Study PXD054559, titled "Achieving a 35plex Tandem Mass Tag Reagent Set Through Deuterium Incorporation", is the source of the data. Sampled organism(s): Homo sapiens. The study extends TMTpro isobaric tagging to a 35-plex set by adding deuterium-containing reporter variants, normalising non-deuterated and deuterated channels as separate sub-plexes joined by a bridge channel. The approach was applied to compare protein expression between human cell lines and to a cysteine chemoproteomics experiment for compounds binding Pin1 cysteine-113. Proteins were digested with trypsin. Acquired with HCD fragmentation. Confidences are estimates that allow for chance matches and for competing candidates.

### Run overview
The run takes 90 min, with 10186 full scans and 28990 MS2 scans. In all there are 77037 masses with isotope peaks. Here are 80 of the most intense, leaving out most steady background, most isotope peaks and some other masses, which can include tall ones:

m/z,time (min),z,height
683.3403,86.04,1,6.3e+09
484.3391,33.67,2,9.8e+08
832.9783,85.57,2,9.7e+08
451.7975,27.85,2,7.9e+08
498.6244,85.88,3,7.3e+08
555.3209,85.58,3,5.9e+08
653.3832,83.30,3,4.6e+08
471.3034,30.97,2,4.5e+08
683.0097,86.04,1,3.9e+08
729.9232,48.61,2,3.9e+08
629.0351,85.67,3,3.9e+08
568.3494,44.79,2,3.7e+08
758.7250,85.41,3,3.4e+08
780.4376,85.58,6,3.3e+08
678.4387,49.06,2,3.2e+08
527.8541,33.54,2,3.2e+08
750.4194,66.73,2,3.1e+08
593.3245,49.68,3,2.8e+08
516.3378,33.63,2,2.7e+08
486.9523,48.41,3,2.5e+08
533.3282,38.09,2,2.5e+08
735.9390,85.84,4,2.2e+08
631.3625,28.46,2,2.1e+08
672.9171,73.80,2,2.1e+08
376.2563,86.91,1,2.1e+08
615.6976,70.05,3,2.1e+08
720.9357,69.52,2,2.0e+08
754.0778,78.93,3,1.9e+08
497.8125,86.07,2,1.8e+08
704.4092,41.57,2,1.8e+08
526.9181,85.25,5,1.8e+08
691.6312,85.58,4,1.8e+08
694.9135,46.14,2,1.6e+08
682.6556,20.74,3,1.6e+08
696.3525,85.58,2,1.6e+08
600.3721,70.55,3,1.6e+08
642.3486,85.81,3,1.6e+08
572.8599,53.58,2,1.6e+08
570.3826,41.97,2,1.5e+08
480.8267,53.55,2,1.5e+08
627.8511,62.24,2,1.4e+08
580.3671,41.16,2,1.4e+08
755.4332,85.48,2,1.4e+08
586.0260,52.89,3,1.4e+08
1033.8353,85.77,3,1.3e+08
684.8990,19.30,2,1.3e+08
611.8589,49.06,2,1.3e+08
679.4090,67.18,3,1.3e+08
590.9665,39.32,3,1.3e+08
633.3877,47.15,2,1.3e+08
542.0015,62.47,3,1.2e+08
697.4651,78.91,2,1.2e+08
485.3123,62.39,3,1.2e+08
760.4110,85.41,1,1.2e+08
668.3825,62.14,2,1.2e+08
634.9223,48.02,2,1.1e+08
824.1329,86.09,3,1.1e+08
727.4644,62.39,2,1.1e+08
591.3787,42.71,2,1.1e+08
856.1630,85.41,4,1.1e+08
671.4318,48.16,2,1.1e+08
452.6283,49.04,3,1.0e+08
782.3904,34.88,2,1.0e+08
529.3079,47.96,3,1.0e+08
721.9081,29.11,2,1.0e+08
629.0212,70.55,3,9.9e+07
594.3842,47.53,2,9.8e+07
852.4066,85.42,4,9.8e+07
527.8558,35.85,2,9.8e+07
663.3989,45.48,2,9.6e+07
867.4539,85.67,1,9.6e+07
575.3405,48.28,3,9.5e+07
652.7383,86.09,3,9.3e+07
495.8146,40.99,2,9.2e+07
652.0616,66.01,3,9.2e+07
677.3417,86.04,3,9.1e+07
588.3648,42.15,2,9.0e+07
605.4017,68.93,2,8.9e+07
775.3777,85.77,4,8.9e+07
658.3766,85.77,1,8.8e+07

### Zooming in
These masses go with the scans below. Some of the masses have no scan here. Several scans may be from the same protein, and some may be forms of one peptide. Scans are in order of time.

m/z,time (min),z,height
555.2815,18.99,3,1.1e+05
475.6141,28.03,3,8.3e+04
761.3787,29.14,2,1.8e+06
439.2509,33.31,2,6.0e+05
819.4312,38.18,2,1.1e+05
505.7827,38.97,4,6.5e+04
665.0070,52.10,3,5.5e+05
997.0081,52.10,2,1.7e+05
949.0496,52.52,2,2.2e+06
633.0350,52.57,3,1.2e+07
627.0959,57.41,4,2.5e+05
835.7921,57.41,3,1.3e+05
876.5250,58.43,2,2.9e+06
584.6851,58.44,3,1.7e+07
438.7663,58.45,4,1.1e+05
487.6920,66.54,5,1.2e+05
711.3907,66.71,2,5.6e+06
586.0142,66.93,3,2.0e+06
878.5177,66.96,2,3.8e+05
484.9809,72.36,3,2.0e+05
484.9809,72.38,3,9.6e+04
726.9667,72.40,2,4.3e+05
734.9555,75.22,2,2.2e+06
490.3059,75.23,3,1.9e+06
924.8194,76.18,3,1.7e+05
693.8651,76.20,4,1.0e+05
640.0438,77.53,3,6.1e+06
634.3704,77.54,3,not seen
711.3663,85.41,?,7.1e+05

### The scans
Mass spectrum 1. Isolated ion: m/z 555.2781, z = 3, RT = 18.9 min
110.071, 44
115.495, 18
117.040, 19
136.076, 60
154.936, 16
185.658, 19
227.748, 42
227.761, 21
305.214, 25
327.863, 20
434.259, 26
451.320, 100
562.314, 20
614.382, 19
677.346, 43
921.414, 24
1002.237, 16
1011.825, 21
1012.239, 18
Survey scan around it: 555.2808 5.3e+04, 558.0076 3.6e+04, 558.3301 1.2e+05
Interpreted peaks:
- 451.320: y1
- 614.382: y2
- 434.259: b1
- 562.314: b2
- 677.346: b3
- 921.414: b5
- 136.076: Imm-Y
- 305.214: cleaved tag
Peptide candidates:
- (+304.21)-EQDEDEYK(+304.21), fairly confident
Source protein: G patch domain-containing protein 11 (GPATCH11, Q8N954)

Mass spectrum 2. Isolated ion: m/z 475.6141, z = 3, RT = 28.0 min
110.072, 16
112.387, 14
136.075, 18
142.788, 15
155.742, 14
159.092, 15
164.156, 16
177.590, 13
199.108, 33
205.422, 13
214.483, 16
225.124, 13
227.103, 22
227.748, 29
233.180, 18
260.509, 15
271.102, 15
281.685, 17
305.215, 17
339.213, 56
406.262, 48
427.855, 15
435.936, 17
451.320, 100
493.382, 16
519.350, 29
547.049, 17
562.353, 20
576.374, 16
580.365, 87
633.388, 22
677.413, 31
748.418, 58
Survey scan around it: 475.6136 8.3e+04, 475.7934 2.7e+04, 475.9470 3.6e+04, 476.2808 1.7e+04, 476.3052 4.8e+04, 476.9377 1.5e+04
Interpreted peaks:
- 451.320: y1
- 580.365: y2
- 677.413: y3
- 339.213: y3++
- 406.262: b1
- 519.350: b2
- 576.374: b3
- 633.388: b4
- 748.418: b5
- 562.353: y2-H2O
- 281.685: y2-H2O++
- 199.108: internal-PE-CO
- 227.103: internal-PE
- 305.215: cleaved tag
Peptide candidates:
- (+304.21)-TLGGDPEK(+304.21), confident
Source protein: Iron-responsive element-binding protein 2 (IREB2, P48200)

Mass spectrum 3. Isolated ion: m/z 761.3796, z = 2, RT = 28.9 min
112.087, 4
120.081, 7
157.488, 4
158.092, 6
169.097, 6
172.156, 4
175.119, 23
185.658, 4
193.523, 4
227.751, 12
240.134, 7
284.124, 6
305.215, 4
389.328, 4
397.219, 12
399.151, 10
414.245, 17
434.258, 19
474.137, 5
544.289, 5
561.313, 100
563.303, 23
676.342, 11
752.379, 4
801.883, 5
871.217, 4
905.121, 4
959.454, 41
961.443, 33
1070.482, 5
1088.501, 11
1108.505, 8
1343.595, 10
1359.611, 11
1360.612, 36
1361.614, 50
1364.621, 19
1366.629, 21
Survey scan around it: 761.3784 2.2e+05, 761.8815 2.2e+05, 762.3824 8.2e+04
Interpreted peaks:
- 175.119: y1
- 414.245: y4
- 561.313: y5
- 676.342: y6
- 959.454: y9
- 1088.501: y10
- 434.258: b1
- 563.303: b2
- 961.443: b6
- 1108.505: b7
- 158.092: y1-NH3
- 397.219: y4-NH3
- 544.289: y5-NH3
- 1070.482: y10-H2O
- 752.379: precursor-H2O++
- 169.097: internal-PA
- 240.134: internal-PAA
- 284.124: internal-EPG
- 399.151: internal-PGED
- 112.087: Imm-R-NH3
- 120.081: Imm-F
- 305.215: cleaved tag
Peptide candidates:
- (+304.21)-EEPGEDFPAAR, confident
Source protein: Transferrin receptor protein 1 (TFRC, P02786)

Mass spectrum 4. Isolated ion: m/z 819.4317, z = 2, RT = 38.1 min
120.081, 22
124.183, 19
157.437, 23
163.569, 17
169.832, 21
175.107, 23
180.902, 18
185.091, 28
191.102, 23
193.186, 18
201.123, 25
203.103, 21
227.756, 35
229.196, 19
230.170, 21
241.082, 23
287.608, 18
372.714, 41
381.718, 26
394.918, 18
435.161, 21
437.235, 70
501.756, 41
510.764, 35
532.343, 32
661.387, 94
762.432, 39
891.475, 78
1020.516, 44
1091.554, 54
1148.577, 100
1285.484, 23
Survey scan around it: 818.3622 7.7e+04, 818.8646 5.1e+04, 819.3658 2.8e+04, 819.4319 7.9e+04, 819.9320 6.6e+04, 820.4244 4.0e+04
Interpreted peaks:
- 191.102: y2
- 532.343: b2
- 661.387: b3
- 762.432: b4
- 891.475: b5
- 1020.516: b6
- 1091.554: b7
- 1148.577: b8
- 175.107: internal-TT-CO
- 185.091: internal-TT-H2O
- 201.123: internal-VT
- 203.103: internal-TT
Peptide candidates:
- (+304.21)-QVETEEAGVVTTA, confident
Source protein: PC4 and SFRS1-interacting protein (PSIP1, O75475)

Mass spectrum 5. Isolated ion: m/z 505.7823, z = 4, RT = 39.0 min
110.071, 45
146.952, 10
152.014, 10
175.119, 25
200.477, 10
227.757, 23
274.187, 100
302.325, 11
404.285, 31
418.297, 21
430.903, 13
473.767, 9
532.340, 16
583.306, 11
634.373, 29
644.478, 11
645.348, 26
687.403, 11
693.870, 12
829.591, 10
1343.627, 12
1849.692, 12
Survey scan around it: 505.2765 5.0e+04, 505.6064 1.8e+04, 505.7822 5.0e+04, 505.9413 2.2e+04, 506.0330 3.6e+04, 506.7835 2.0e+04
Interpreted peaks:
- 175.119: y1
- 274.187: y2
- 645.348: y10++
- 693.870: y11++
- 404.285: b1
- 634.373: b3
- 110.071: Imm-H
Peptide candidates:
- (+304.21)-VTEPHQRPVPWDVR, fairly confident
Source protein: Transmembrane protein 132A (TMEM132A, Q24JP5)

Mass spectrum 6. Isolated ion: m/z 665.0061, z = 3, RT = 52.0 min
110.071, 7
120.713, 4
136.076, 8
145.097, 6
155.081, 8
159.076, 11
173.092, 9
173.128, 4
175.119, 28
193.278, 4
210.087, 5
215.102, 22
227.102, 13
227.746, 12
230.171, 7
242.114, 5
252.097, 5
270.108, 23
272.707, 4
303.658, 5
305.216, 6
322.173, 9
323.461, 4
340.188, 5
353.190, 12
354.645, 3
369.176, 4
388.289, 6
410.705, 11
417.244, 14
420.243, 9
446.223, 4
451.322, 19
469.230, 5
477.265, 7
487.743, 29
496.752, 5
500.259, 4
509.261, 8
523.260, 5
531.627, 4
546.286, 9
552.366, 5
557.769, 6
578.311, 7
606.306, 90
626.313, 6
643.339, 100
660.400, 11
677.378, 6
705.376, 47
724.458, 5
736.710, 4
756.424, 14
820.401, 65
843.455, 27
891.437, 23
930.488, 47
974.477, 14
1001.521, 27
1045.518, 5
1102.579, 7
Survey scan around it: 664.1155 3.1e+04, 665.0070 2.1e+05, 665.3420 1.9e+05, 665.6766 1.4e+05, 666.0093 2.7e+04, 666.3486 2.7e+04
Interpreted peaks:
- 175.119: y1
- 417.244: y3
- 546.286: y4
- 643.339: y5
- 322.173: y5++
- 756.424: y6
- 843.455: y7
- 930.488: y8
- 1001.521: y9
- 1102.579: y10
- 420.243: b1
- 477.265: b2
- 606.306: b3
- 705.376: b4
- 820.401: b5
- 891.437: b6
- 626.313: y5-NH3
- 974.477: b7-H2O
- 1045.518: b8-H2O
- 578.311: a3
- 677.378: a4
- 145.097: internal-AT-CO
- 155.081: internal-AT-H2O
- 159.076: internal-AS
- 173.092: internal-AT
- 215.102: internal-VD
- 227.102: internal-PE
- 340.188: internal-IPE
- 469.230: internal-PELE
- 305.216: cleaved tag
Peptide candidates:
- (+304.21)-DGEVDATASSIPELER, confident
Source protein: Bromodomain adjacent to zinc finger domain protein 2A (BAZ2A, Q9UIF9)

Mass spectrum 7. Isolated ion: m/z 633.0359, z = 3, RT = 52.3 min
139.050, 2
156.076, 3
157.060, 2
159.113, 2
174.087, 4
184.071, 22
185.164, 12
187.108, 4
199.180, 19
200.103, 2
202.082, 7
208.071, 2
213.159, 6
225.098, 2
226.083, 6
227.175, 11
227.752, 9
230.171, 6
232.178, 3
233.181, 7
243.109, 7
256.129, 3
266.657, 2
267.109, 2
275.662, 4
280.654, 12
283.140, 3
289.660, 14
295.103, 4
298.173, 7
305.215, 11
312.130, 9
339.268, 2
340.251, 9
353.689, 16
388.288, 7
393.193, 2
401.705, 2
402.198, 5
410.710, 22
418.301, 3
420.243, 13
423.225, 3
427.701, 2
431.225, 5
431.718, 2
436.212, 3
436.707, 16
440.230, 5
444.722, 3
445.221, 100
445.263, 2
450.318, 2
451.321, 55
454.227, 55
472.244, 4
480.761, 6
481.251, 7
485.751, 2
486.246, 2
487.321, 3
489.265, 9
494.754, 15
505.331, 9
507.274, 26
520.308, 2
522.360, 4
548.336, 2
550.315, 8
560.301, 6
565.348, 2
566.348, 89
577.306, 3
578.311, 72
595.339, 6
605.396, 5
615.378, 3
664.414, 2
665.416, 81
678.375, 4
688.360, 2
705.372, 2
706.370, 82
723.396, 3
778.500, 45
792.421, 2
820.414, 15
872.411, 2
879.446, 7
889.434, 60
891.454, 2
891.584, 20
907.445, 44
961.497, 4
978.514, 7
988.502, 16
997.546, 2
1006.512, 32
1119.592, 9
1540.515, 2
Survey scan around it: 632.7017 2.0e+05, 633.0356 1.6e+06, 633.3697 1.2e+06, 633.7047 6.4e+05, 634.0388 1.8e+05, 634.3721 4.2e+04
Interpreted peaks:
- 451.321: y1
- 566.348: y2
- 665.416: y3
- 778.500: y4
- 891.584: y5
- 420.243: b1
- 507.274: b2
- 578.311: b3
- 706.370: b4
- 820.414: b5
- 907.445: b6
- 1006.512: b7
- 1119.592: b8
- 548.336: y2-H2O
- 487.321: y6-NH3++
- 489.265: b2-H2O
- 560.301: b3-H2O
- 688.360: b4-H2O
- 889.434: b6-H2O
- 988.502: b7-H2O
- 550.315: a3
- 678.375: a4
- 792.421: a5
- 879.446: a6
- 978.514: a7
- 159.113: internal-SV-CO
- 174.087: internal-NS-CO
- 184.071: internal-NS-H2O
- 185.164: internal-VI-CO
- 187.108: internal-SV
- 199.180: internal-II-CO
- 200.103: internal-AQ
- 202.082: internal-NS
- 213.159: internal-VI
- 227.175: internal-II
- 243.109: internal-QN
- 305.215: cleaved tag
Peptide candidates:
- (+304.21)-DSAQNSVIIVDK(+304.21), confident
Source protein: Transferrin receptor protein 1 (TFRC, P02786)

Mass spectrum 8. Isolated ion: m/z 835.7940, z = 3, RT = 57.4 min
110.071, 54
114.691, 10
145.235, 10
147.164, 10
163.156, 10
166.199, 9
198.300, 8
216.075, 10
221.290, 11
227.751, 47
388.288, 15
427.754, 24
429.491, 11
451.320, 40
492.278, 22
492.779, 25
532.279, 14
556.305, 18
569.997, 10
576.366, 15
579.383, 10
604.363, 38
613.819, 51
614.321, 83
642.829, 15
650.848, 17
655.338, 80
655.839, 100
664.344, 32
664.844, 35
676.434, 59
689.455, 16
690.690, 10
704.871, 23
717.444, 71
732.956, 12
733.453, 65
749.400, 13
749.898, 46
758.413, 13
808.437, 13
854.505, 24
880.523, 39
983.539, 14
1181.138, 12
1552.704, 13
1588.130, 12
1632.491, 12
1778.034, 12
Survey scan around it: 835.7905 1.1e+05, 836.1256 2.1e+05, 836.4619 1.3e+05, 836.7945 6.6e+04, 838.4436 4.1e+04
Interpreted peaks:
- 451.320: y1
- 579.383: y2
- 676.434: y3
- 733.453: y4
- 880.523: y5
- 604.363: b3
- 717.444: b4
- 854.505: b5
- 427.754: b5++
- 983.539: b6
- 492.278: b6++
- 556.305: b7++
- 613.819: b8++
- 664.344: b9++
- 749.400: b11++
- 655.338: b9-H2O++
- 655.839: b9-NH3++
- 704.871: b10-H2O++
- 576.366: a3
- 689.455: a4
- 110.071: Imm-H
- 492.779: b6++ isotope
- 664.844: b9++ isotope
Peptide candidates:
- (+304.21)-EGLIHEQDTVAQFGPQK(+304.21), confident
Source protein: Gamma-tubulin complex component 5 (TUBGCP5, Q96RT8)

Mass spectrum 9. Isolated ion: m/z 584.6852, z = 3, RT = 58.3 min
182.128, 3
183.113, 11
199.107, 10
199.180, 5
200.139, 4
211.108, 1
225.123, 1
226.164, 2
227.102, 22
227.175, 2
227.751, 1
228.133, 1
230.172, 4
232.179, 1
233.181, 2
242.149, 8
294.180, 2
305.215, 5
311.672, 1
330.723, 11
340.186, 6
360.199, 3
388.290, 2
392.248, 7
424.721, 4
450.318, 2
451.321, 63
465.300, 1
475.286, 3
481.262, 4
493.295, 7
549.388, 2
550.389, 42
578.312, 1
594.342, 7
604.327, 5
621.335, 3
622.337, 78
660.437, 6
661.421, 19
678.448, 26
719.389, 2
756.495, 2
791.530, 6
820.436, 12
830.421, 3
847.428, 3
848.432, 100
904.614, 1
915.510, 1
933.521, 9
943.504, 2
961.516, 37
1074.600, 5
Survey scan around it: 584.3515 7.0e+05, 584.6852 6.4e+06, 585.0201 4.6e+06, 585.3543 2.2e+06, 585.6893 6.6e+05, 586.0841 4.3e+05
Interpreted peaks:
- 451.321: y1
- 226.164: y1++
- 550.389: y2
- 678.448: y3
- 791.530: y4
- 904.614: y5
- 392.248: b1
- 493.295: b2
- 622.337: b3
- 719.389: b4
- 848.432: b5
- 961.516: b6
- 1074.600: b7
- 660.437: y3-H2O
- 661.421: y3-NH3
- 475.286: b2-H2O
- 604.327: b3-H2O
- 830.421: b5-H2O
- 943.504: b6-H2O
- 465.300: a2
- 594.342: a3
- 820.436: a5
- 933.521: a6
- 199.107: internal-EP-CO
- 199.180: internal-LI-CO
- 200.139: internal-QV-CO
- 227.102: internal-EP
- 227.175: internal-LI
- 228.133: internal-QV
- 242.149: internal-IQ
- 340.186: internal-PEL
- 305.215: cleaved tag
Peptide candidates:
- (+304.21)-STEPELIQVK(+304.21), confident
Source protein: Neutral amino acid transporter B(0) (SLC1A5, Q15758)

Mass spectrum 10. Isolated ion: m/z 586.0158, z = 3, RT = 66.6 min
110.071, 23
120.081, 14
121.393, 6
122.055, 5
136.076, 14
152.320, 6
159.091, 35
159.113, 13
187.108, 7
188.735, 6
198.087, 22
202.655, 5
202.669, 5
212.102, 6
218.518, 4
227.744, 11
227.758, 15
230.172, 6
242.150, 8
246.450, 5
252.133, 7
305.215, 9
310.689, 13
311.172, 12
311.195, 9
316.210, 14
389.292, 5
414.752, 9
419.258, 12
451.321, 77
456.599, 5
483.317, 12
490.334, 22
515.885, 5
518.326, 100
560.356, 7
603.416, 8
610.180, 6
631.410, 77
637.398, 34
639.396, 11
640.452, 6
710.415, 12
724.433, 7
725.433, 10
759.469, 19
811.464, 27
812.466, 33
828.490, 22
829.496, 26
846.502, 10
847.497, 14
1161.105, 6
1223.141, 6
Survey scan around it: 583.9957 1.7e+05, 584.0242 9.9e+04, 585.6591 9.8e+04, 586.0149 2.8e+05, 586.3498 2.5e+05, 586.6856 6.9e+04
Interpreted peaks:
- 451.321: y1
- 637.398: y2
- 724.433: y3
- 811.464: y4
- 419.258: b2
- 518.326: b3
- 631.410: b4
- 759.469: b5
- 846.502: b6
- 310.689: y2-NH3++
- 828.490: b6-H2O
- 490.334: a3
- 603.416: a4
- 159.113: internal-SV-CO
- 187.108: internal-SV
- 242.150: internal-IQ
- 159.091: Imm-W
- 305.215: cleaved tag
Peptide candidates:
- (+304.21)-GGVIQSVSSWK(+304.21), confident
Source protein: Protein ARK2N (ARK2N, Q96B23)

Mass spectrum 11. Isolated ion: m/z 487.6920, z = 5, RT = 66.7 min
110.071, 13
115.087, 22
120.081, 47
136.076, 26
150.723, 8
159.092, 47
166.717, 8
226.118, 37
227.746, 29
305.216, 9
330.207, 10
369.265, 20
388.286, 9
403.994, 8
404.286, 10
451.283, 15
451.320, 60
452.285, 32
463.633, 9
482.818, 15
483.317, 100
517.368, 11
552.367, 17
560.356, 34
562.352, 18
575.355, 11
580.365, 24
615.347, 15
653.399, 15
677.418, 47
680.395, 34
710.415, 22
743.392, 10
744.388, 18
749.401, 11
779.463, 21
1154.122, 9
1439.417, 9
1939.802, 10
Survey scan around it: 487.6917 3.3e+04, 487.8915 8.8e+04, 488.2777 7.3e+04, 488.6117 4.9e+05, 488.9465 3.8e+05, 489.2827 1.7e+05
Interpreted peaks:
- 451.320: y1
- 580.365: y2
- 677.418: y3
- 369.265: b1++
- 483.317: b3++
- 560.356: b5++
- 653.399: b6++
- 710.415: b7++
- 562.352: y2-H2O
- 330.207: y3-H2O++
- 226.118: internal-PQ
- 159.092: Imm-W
- 305.216: cleaved tag
Peptide candidates:
- (+304.21)-K(+304.21)LDPGWNPQIPEK(+304.21), confident
Source protein: Acyl-CoA-binding domain-containing protein 6 (ACBD6, Q9BR61)

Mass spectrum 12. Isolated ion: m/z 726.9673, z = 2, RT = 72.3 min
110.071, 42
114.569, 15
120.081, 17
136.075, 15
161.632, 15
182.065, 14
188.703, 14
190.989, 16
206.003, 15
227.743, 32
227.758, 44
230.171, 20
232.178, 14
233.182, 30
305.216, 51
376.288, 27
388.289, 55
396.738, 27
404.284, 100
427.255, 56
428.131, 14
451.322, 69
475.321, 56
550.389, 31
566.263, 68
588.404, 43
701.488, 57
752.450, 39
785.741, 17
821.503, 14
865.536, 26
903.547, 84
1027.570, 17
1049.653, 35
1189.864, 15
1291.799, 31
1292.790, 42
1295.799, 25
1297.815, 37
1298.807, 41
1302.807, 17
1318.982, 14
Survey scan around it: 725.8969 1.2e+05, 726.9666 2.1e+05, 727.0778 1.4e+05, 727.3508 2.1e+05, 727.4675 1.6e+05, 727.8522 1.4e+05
Interpreted peaks:
- 451.322: y1
- 550.389: y2
- 752.450: y4
- 865.536: y5
- 1049.653: y7
- 404.284: b1
- 475.321: b2
- 588.404: b3
- 701.488: b4
- 903.547: b6
- 376.288: a1
- 305.216: cleaved tag
Peptide candidates:
- (+304.21)-VALLSDVK(+304.21), confident
Source protein: Nucleoporin NUP42 (NUP42, O15504)

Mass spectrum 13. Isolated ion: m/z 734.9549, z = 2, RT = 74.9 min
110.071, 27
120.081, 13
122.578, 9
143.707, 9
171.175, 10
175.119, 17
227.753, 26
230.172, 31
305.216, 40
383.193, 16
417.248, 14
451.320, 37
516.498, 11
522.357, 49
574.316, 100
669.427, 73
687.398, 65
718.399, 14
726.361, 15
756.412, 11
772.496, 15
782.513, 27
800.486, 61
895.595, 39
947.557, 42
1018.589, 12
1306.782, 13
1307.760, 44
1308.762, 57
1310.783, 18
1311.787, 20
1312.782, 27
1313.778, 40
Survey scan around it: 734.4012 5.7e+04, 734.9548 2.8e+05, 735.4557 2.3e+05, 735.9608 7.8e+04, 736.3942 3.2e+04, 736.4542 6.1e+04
Interpreted peaks:
- 451.320: y1
- 522.357: y2
- 669.427: y3
- 782.513: y4
- 895.595: y5
- 574.316: b3
- 687.398: b4
- 800.486: b5
- 947.557: b6
- 1018.589: b7
- 120.081: Imm-F
- 305.216: cleaved tag
Peptide candidates:
- (+304.21)-PGDLIFAK(+304.21), confident
Source protein: PC4 and SFRS1-interacting protein (PSIP1, O75475)

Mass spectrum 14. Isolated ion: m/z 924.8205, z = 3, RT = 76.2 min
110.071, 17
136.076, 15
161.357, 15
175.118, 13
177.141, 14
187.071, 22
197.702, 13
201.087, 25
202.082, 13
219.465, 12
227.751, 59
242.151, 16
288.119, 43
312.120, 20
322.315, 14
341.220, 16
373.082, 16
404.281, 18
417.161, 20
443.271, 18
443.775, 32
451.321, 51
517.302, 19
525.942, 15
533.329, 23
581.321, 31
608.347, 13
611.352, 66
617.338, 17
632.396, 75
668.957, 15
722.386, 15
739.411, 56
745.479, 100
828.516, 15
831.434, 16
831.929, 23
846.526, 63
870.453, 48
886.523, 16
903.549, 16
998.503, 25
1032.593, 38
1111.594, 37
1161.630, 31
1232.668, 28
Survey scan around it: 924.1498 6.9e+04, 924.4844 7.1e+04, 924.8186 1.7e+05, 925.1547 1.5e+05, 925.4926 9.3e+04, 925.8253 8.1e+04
Interpreted peaks:
- 451.321: y1
- 611.352: y2
- 739.411: y3
- 870.453: y4
- 998.503: y5
- 1111.594: y6
- 404.281: b1
- 533.329: b2
- 632.396: b3
- 745.479: b4
- 846.526: b5
- 903.549: b6
- 1032.593: b7
- 1161.630: b8
- 1232.668: b9
- 722.386: y3-NH3
- 828.516: b5-H2O
- 187.071: internal-GE
- 201.087: internal-EA
- 202.082: internal-SN
- 242.151: internal-LQ
- 288.119: internal-TGE
- 341.220: internal-VLQ
- 417.161: internal-TGEE
Peptide candidates:
- (+304.21)-VEVITGEEAESNVLQMQC(+57.02)K(+304.21), confident
Source protein: Ran-binding protein 3 (RANBP3, Q9H6Z4)

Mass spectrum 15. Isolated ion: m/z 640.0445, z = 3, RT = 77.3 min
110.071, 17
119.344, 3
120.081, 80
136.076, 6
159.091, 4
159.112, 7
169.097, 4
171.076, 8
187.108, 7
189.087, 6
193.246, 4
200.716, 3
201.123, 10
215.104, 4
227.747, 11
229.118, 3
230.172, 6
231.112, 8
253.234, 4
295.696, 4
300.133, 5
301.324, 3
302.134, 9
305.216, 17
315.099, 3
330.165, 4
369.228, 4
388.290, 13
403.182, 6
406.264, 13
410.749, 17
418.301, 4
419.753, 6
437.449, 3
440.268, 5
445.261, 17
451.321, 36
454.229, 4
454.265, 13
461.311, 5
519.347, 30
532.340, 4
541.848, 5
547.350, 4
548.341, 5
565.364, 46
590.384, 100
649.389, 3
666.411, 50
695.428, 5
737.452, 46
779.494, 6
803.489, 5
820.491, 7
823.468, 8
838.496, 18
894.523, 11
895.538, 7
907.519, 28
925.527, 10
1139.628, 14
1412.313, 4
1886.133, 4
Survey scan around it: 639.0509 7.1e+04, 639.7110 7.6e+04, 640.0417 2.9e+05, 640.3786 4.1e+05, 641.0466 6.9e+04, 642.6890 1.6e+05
Interpreted peaks:
- 451.321: y1
- 565.364: y2
- 666.411: y3
- 779.494: y4
- 894.523: y5
- 406.264: b1
- 519.347: b2
- 590.384: b3
- 737.452: b4
- 838.496: b5
- 925.527: b6
- 1139.628: b8
- 547.350: y2-H2O
- 548.341: y2-NH3
- 649.389: y3-NH3
- 820.491: b5-H2O
- 907.519: b6-H2O
- 159.112: internal-SV-CO
- 169.097: internal-SV-H2O
- 171.076: internal-TS-H2O
- 187.108: internal-SV
- 189.087: internal-TS
- 201.123: internal-DL-CO
- 215.104: internal-VD
- 229.118: internal-DL
- 302.134: internal-SVD
- 330.165: internal-DLT
- 403.182: internal-TSVD
- 120.081: Imm-F
- 305.216: cleaved tag
Peptide candidates:
- (+304.21)-TLAFTSVDLTNK(+304.21), confident
Source protein: Acyl-coenzyme A thioesterase 13 (ACOT13, Q9NPJ3)

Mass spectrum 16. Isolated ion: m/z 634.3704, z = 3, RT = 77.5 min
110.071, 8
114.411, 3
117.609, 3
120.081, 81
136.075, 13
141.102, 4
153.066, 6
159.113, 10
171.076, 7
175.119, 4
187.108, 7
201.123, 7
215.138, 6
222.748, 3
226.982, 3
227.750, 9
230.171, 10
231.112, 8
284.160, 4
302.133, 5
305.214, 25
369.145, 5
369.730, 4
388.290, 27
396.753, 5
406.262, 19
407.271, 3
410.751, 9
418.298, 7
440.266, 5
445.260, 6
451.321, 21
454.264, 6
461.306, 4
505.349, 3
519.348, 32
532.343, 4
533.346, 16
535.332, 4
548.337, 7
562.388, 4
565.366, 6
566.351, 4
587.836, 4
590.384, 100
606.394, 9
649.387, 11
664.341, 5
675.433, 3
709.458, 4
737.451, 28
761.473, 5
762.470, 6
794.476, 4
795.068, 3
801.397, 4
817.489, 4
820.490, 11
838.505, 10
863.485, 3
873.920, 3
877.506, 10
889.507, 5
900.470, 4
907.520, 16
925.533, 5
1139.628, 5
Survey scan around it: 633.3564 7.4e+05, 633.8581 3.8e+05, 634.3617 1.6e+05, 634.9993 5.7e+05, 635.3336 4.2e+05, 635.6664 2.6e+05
Relative to scan 15, this peptide measures about 17.02 Da lighter. Shared peaks include that scan's b1, b2, b3, b4, b5, b6, b8 and y1. Shifted by that mass: scan 15's y2 to 548.337, y3 to 649.387, y4 to 762.470.
Interpreted peaks:
- 451.321: y1
- 548.337: y2
- 649.387: y3
- 762.470: y4
- 406.262: b1
- 519.348: b2
- 590.384: b3
- 737.451: b4
- 838.505: b5
- 925.533: b6
- 1139.628: b8
- 820.490: b5-H2O
- 907.520: b6-H2O
- 562.388: a3
- 709.458: a4
- 159.113: internal-SV-CO
- 187.108: internal-SV
- 215.138: internal-LT
- 302.133: internal-SVD
- 120.081: Imm-F
- 305.214: cleaved tag
Peptide candidates:
- (+304.21)-TLAFTSVDLTN(-17.03)K(+304.21), leaning
Source protein: Acyl-coenzyme A thioesterase 13 (ACOT13, Q9NPJ3), if the peptide is right

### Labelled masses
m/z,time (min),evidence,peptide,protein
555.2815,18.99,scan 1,(+304.21)-EQDEDEYK(+304.21),GPATCH11
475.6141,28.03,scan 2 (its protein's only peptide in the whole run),(+304.21)-TLGGDPEK(+304.21),IREB2 (rests on one peptide)
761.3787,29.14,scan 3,(+304.21)-EEPGEDFPAAR,TFRC
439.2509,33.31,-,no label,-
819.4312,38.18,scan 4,(+304.21)-QVETEEAGVVTTA,PSIP1
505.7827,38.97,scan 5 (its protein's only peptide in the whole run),(+304.21)-VTEPHQRPVPWDVR,TMEM132A (rests on one peptide)
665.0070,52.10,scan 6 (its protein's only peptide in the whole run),(+304.21)-DGEVDATASSIPELER,BAZ2A (rests on one peptide)
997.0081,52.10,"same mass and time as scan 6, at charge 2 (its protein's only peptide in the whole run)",(+304.21)-DGEVDATASSIPELER,BAZ2A (rests on one peptide)
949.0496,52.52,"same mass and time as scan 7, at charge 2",(+304.21)-DSAQNSVIIVDK(+304.21),TFRC
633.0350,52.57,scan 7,(+304.21)-DSAQNSVIIVDK(+304.21),TFRC
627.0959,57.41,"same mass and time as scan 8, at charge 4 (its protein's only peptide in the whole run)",(+304.21)-EGLIHEQDTVAQFGPQK(+304.21),TUBGCP5 (rests on one peptide)
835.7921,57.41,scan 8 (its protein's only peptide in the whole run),(+304.21)-EGLIHEQDTVAQFGPQK(+304.21),TUBGCP5 (rests on one peptide)
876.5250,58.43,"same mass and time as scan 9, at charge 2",(+304.21)-STEPELIQVK(+304.21),SLC1A5
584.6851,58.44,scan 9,(+304.21)-STEPELIQVK(+304.21),SLC1A5
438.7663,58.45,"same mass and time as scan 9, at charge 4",(+304.21)-STEPELIQVK(+304.21),SLC1A5
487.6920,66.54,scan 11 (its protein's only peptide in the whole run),(+304.21)-K(+304.21)LDPGWNPQIPEK(+304.21),ACBD6 (rests on one peptide)
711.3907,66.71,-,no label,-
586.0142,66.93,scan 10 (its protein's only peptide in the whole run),(+304.21)-GGVIQSVSSWK(+304.21),ARK2N (rests on one peptide)
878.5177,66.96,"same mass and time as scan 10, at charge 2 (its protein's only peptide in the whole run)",(+304.21)-GGVIQSVSSWK(+304.21),ARK2N (rests on one peptide)
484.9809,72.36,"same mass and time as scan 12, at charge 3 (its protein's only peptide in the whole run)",(+304.21)-VALLSDVK(+304.21),NUP42 (rests on one peptide)
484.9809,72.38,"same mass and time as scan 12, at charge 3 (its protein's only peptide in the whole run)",(+304.21)-VALLSDVK(+304.21),NUP42 (rests on one peptide)
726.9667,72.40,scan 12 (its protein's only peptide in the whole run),(+304.21)-VALLSDVK(+304.21),NUP42 (rests on one peptide)
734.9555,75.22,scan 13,(+304.21)-PGDLIFAK(+304.21),PSIP1
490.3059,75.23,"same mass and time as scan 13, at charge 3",(+304.21)-PGDLIFAK(+304.21),PSIP1
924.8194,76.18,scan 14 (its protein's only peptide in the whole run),(+304.21)-VEVITGEEAESNVLQMQC(+57.02)K(+304.21),RANBP3 (rests on one peptide)
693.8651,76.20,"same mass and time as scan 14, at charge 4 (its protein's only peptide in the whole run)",(+304.21)-VEVITGEEAESNVLQMQC(+57.02)K(+304.21),RANBP3 (rests on one peptide)
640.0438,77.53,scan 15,(+304.21)-TLAFTSVDLTNK(+304.21),ACOT13
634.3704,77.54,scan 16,(+304.21)-TLAFTSVDLTN(-17.03)K(+304.21) (uncertain),"ACOT13, if the peptide is right"
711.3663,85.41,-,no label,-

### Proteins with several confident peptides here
- Scans 3 and 7: 2 peptides of Transferrin receptor protein 1 (TFRC, P02786). These scans cover residues 110-120 and 194-205 of its 760 residues.
- Scans 4 and 13: 2 peptides of PC4 and SFRS1-interacting protein (PSIP1, O75475). These scans cover residues 7-14 and 156-168 of its 530 residues.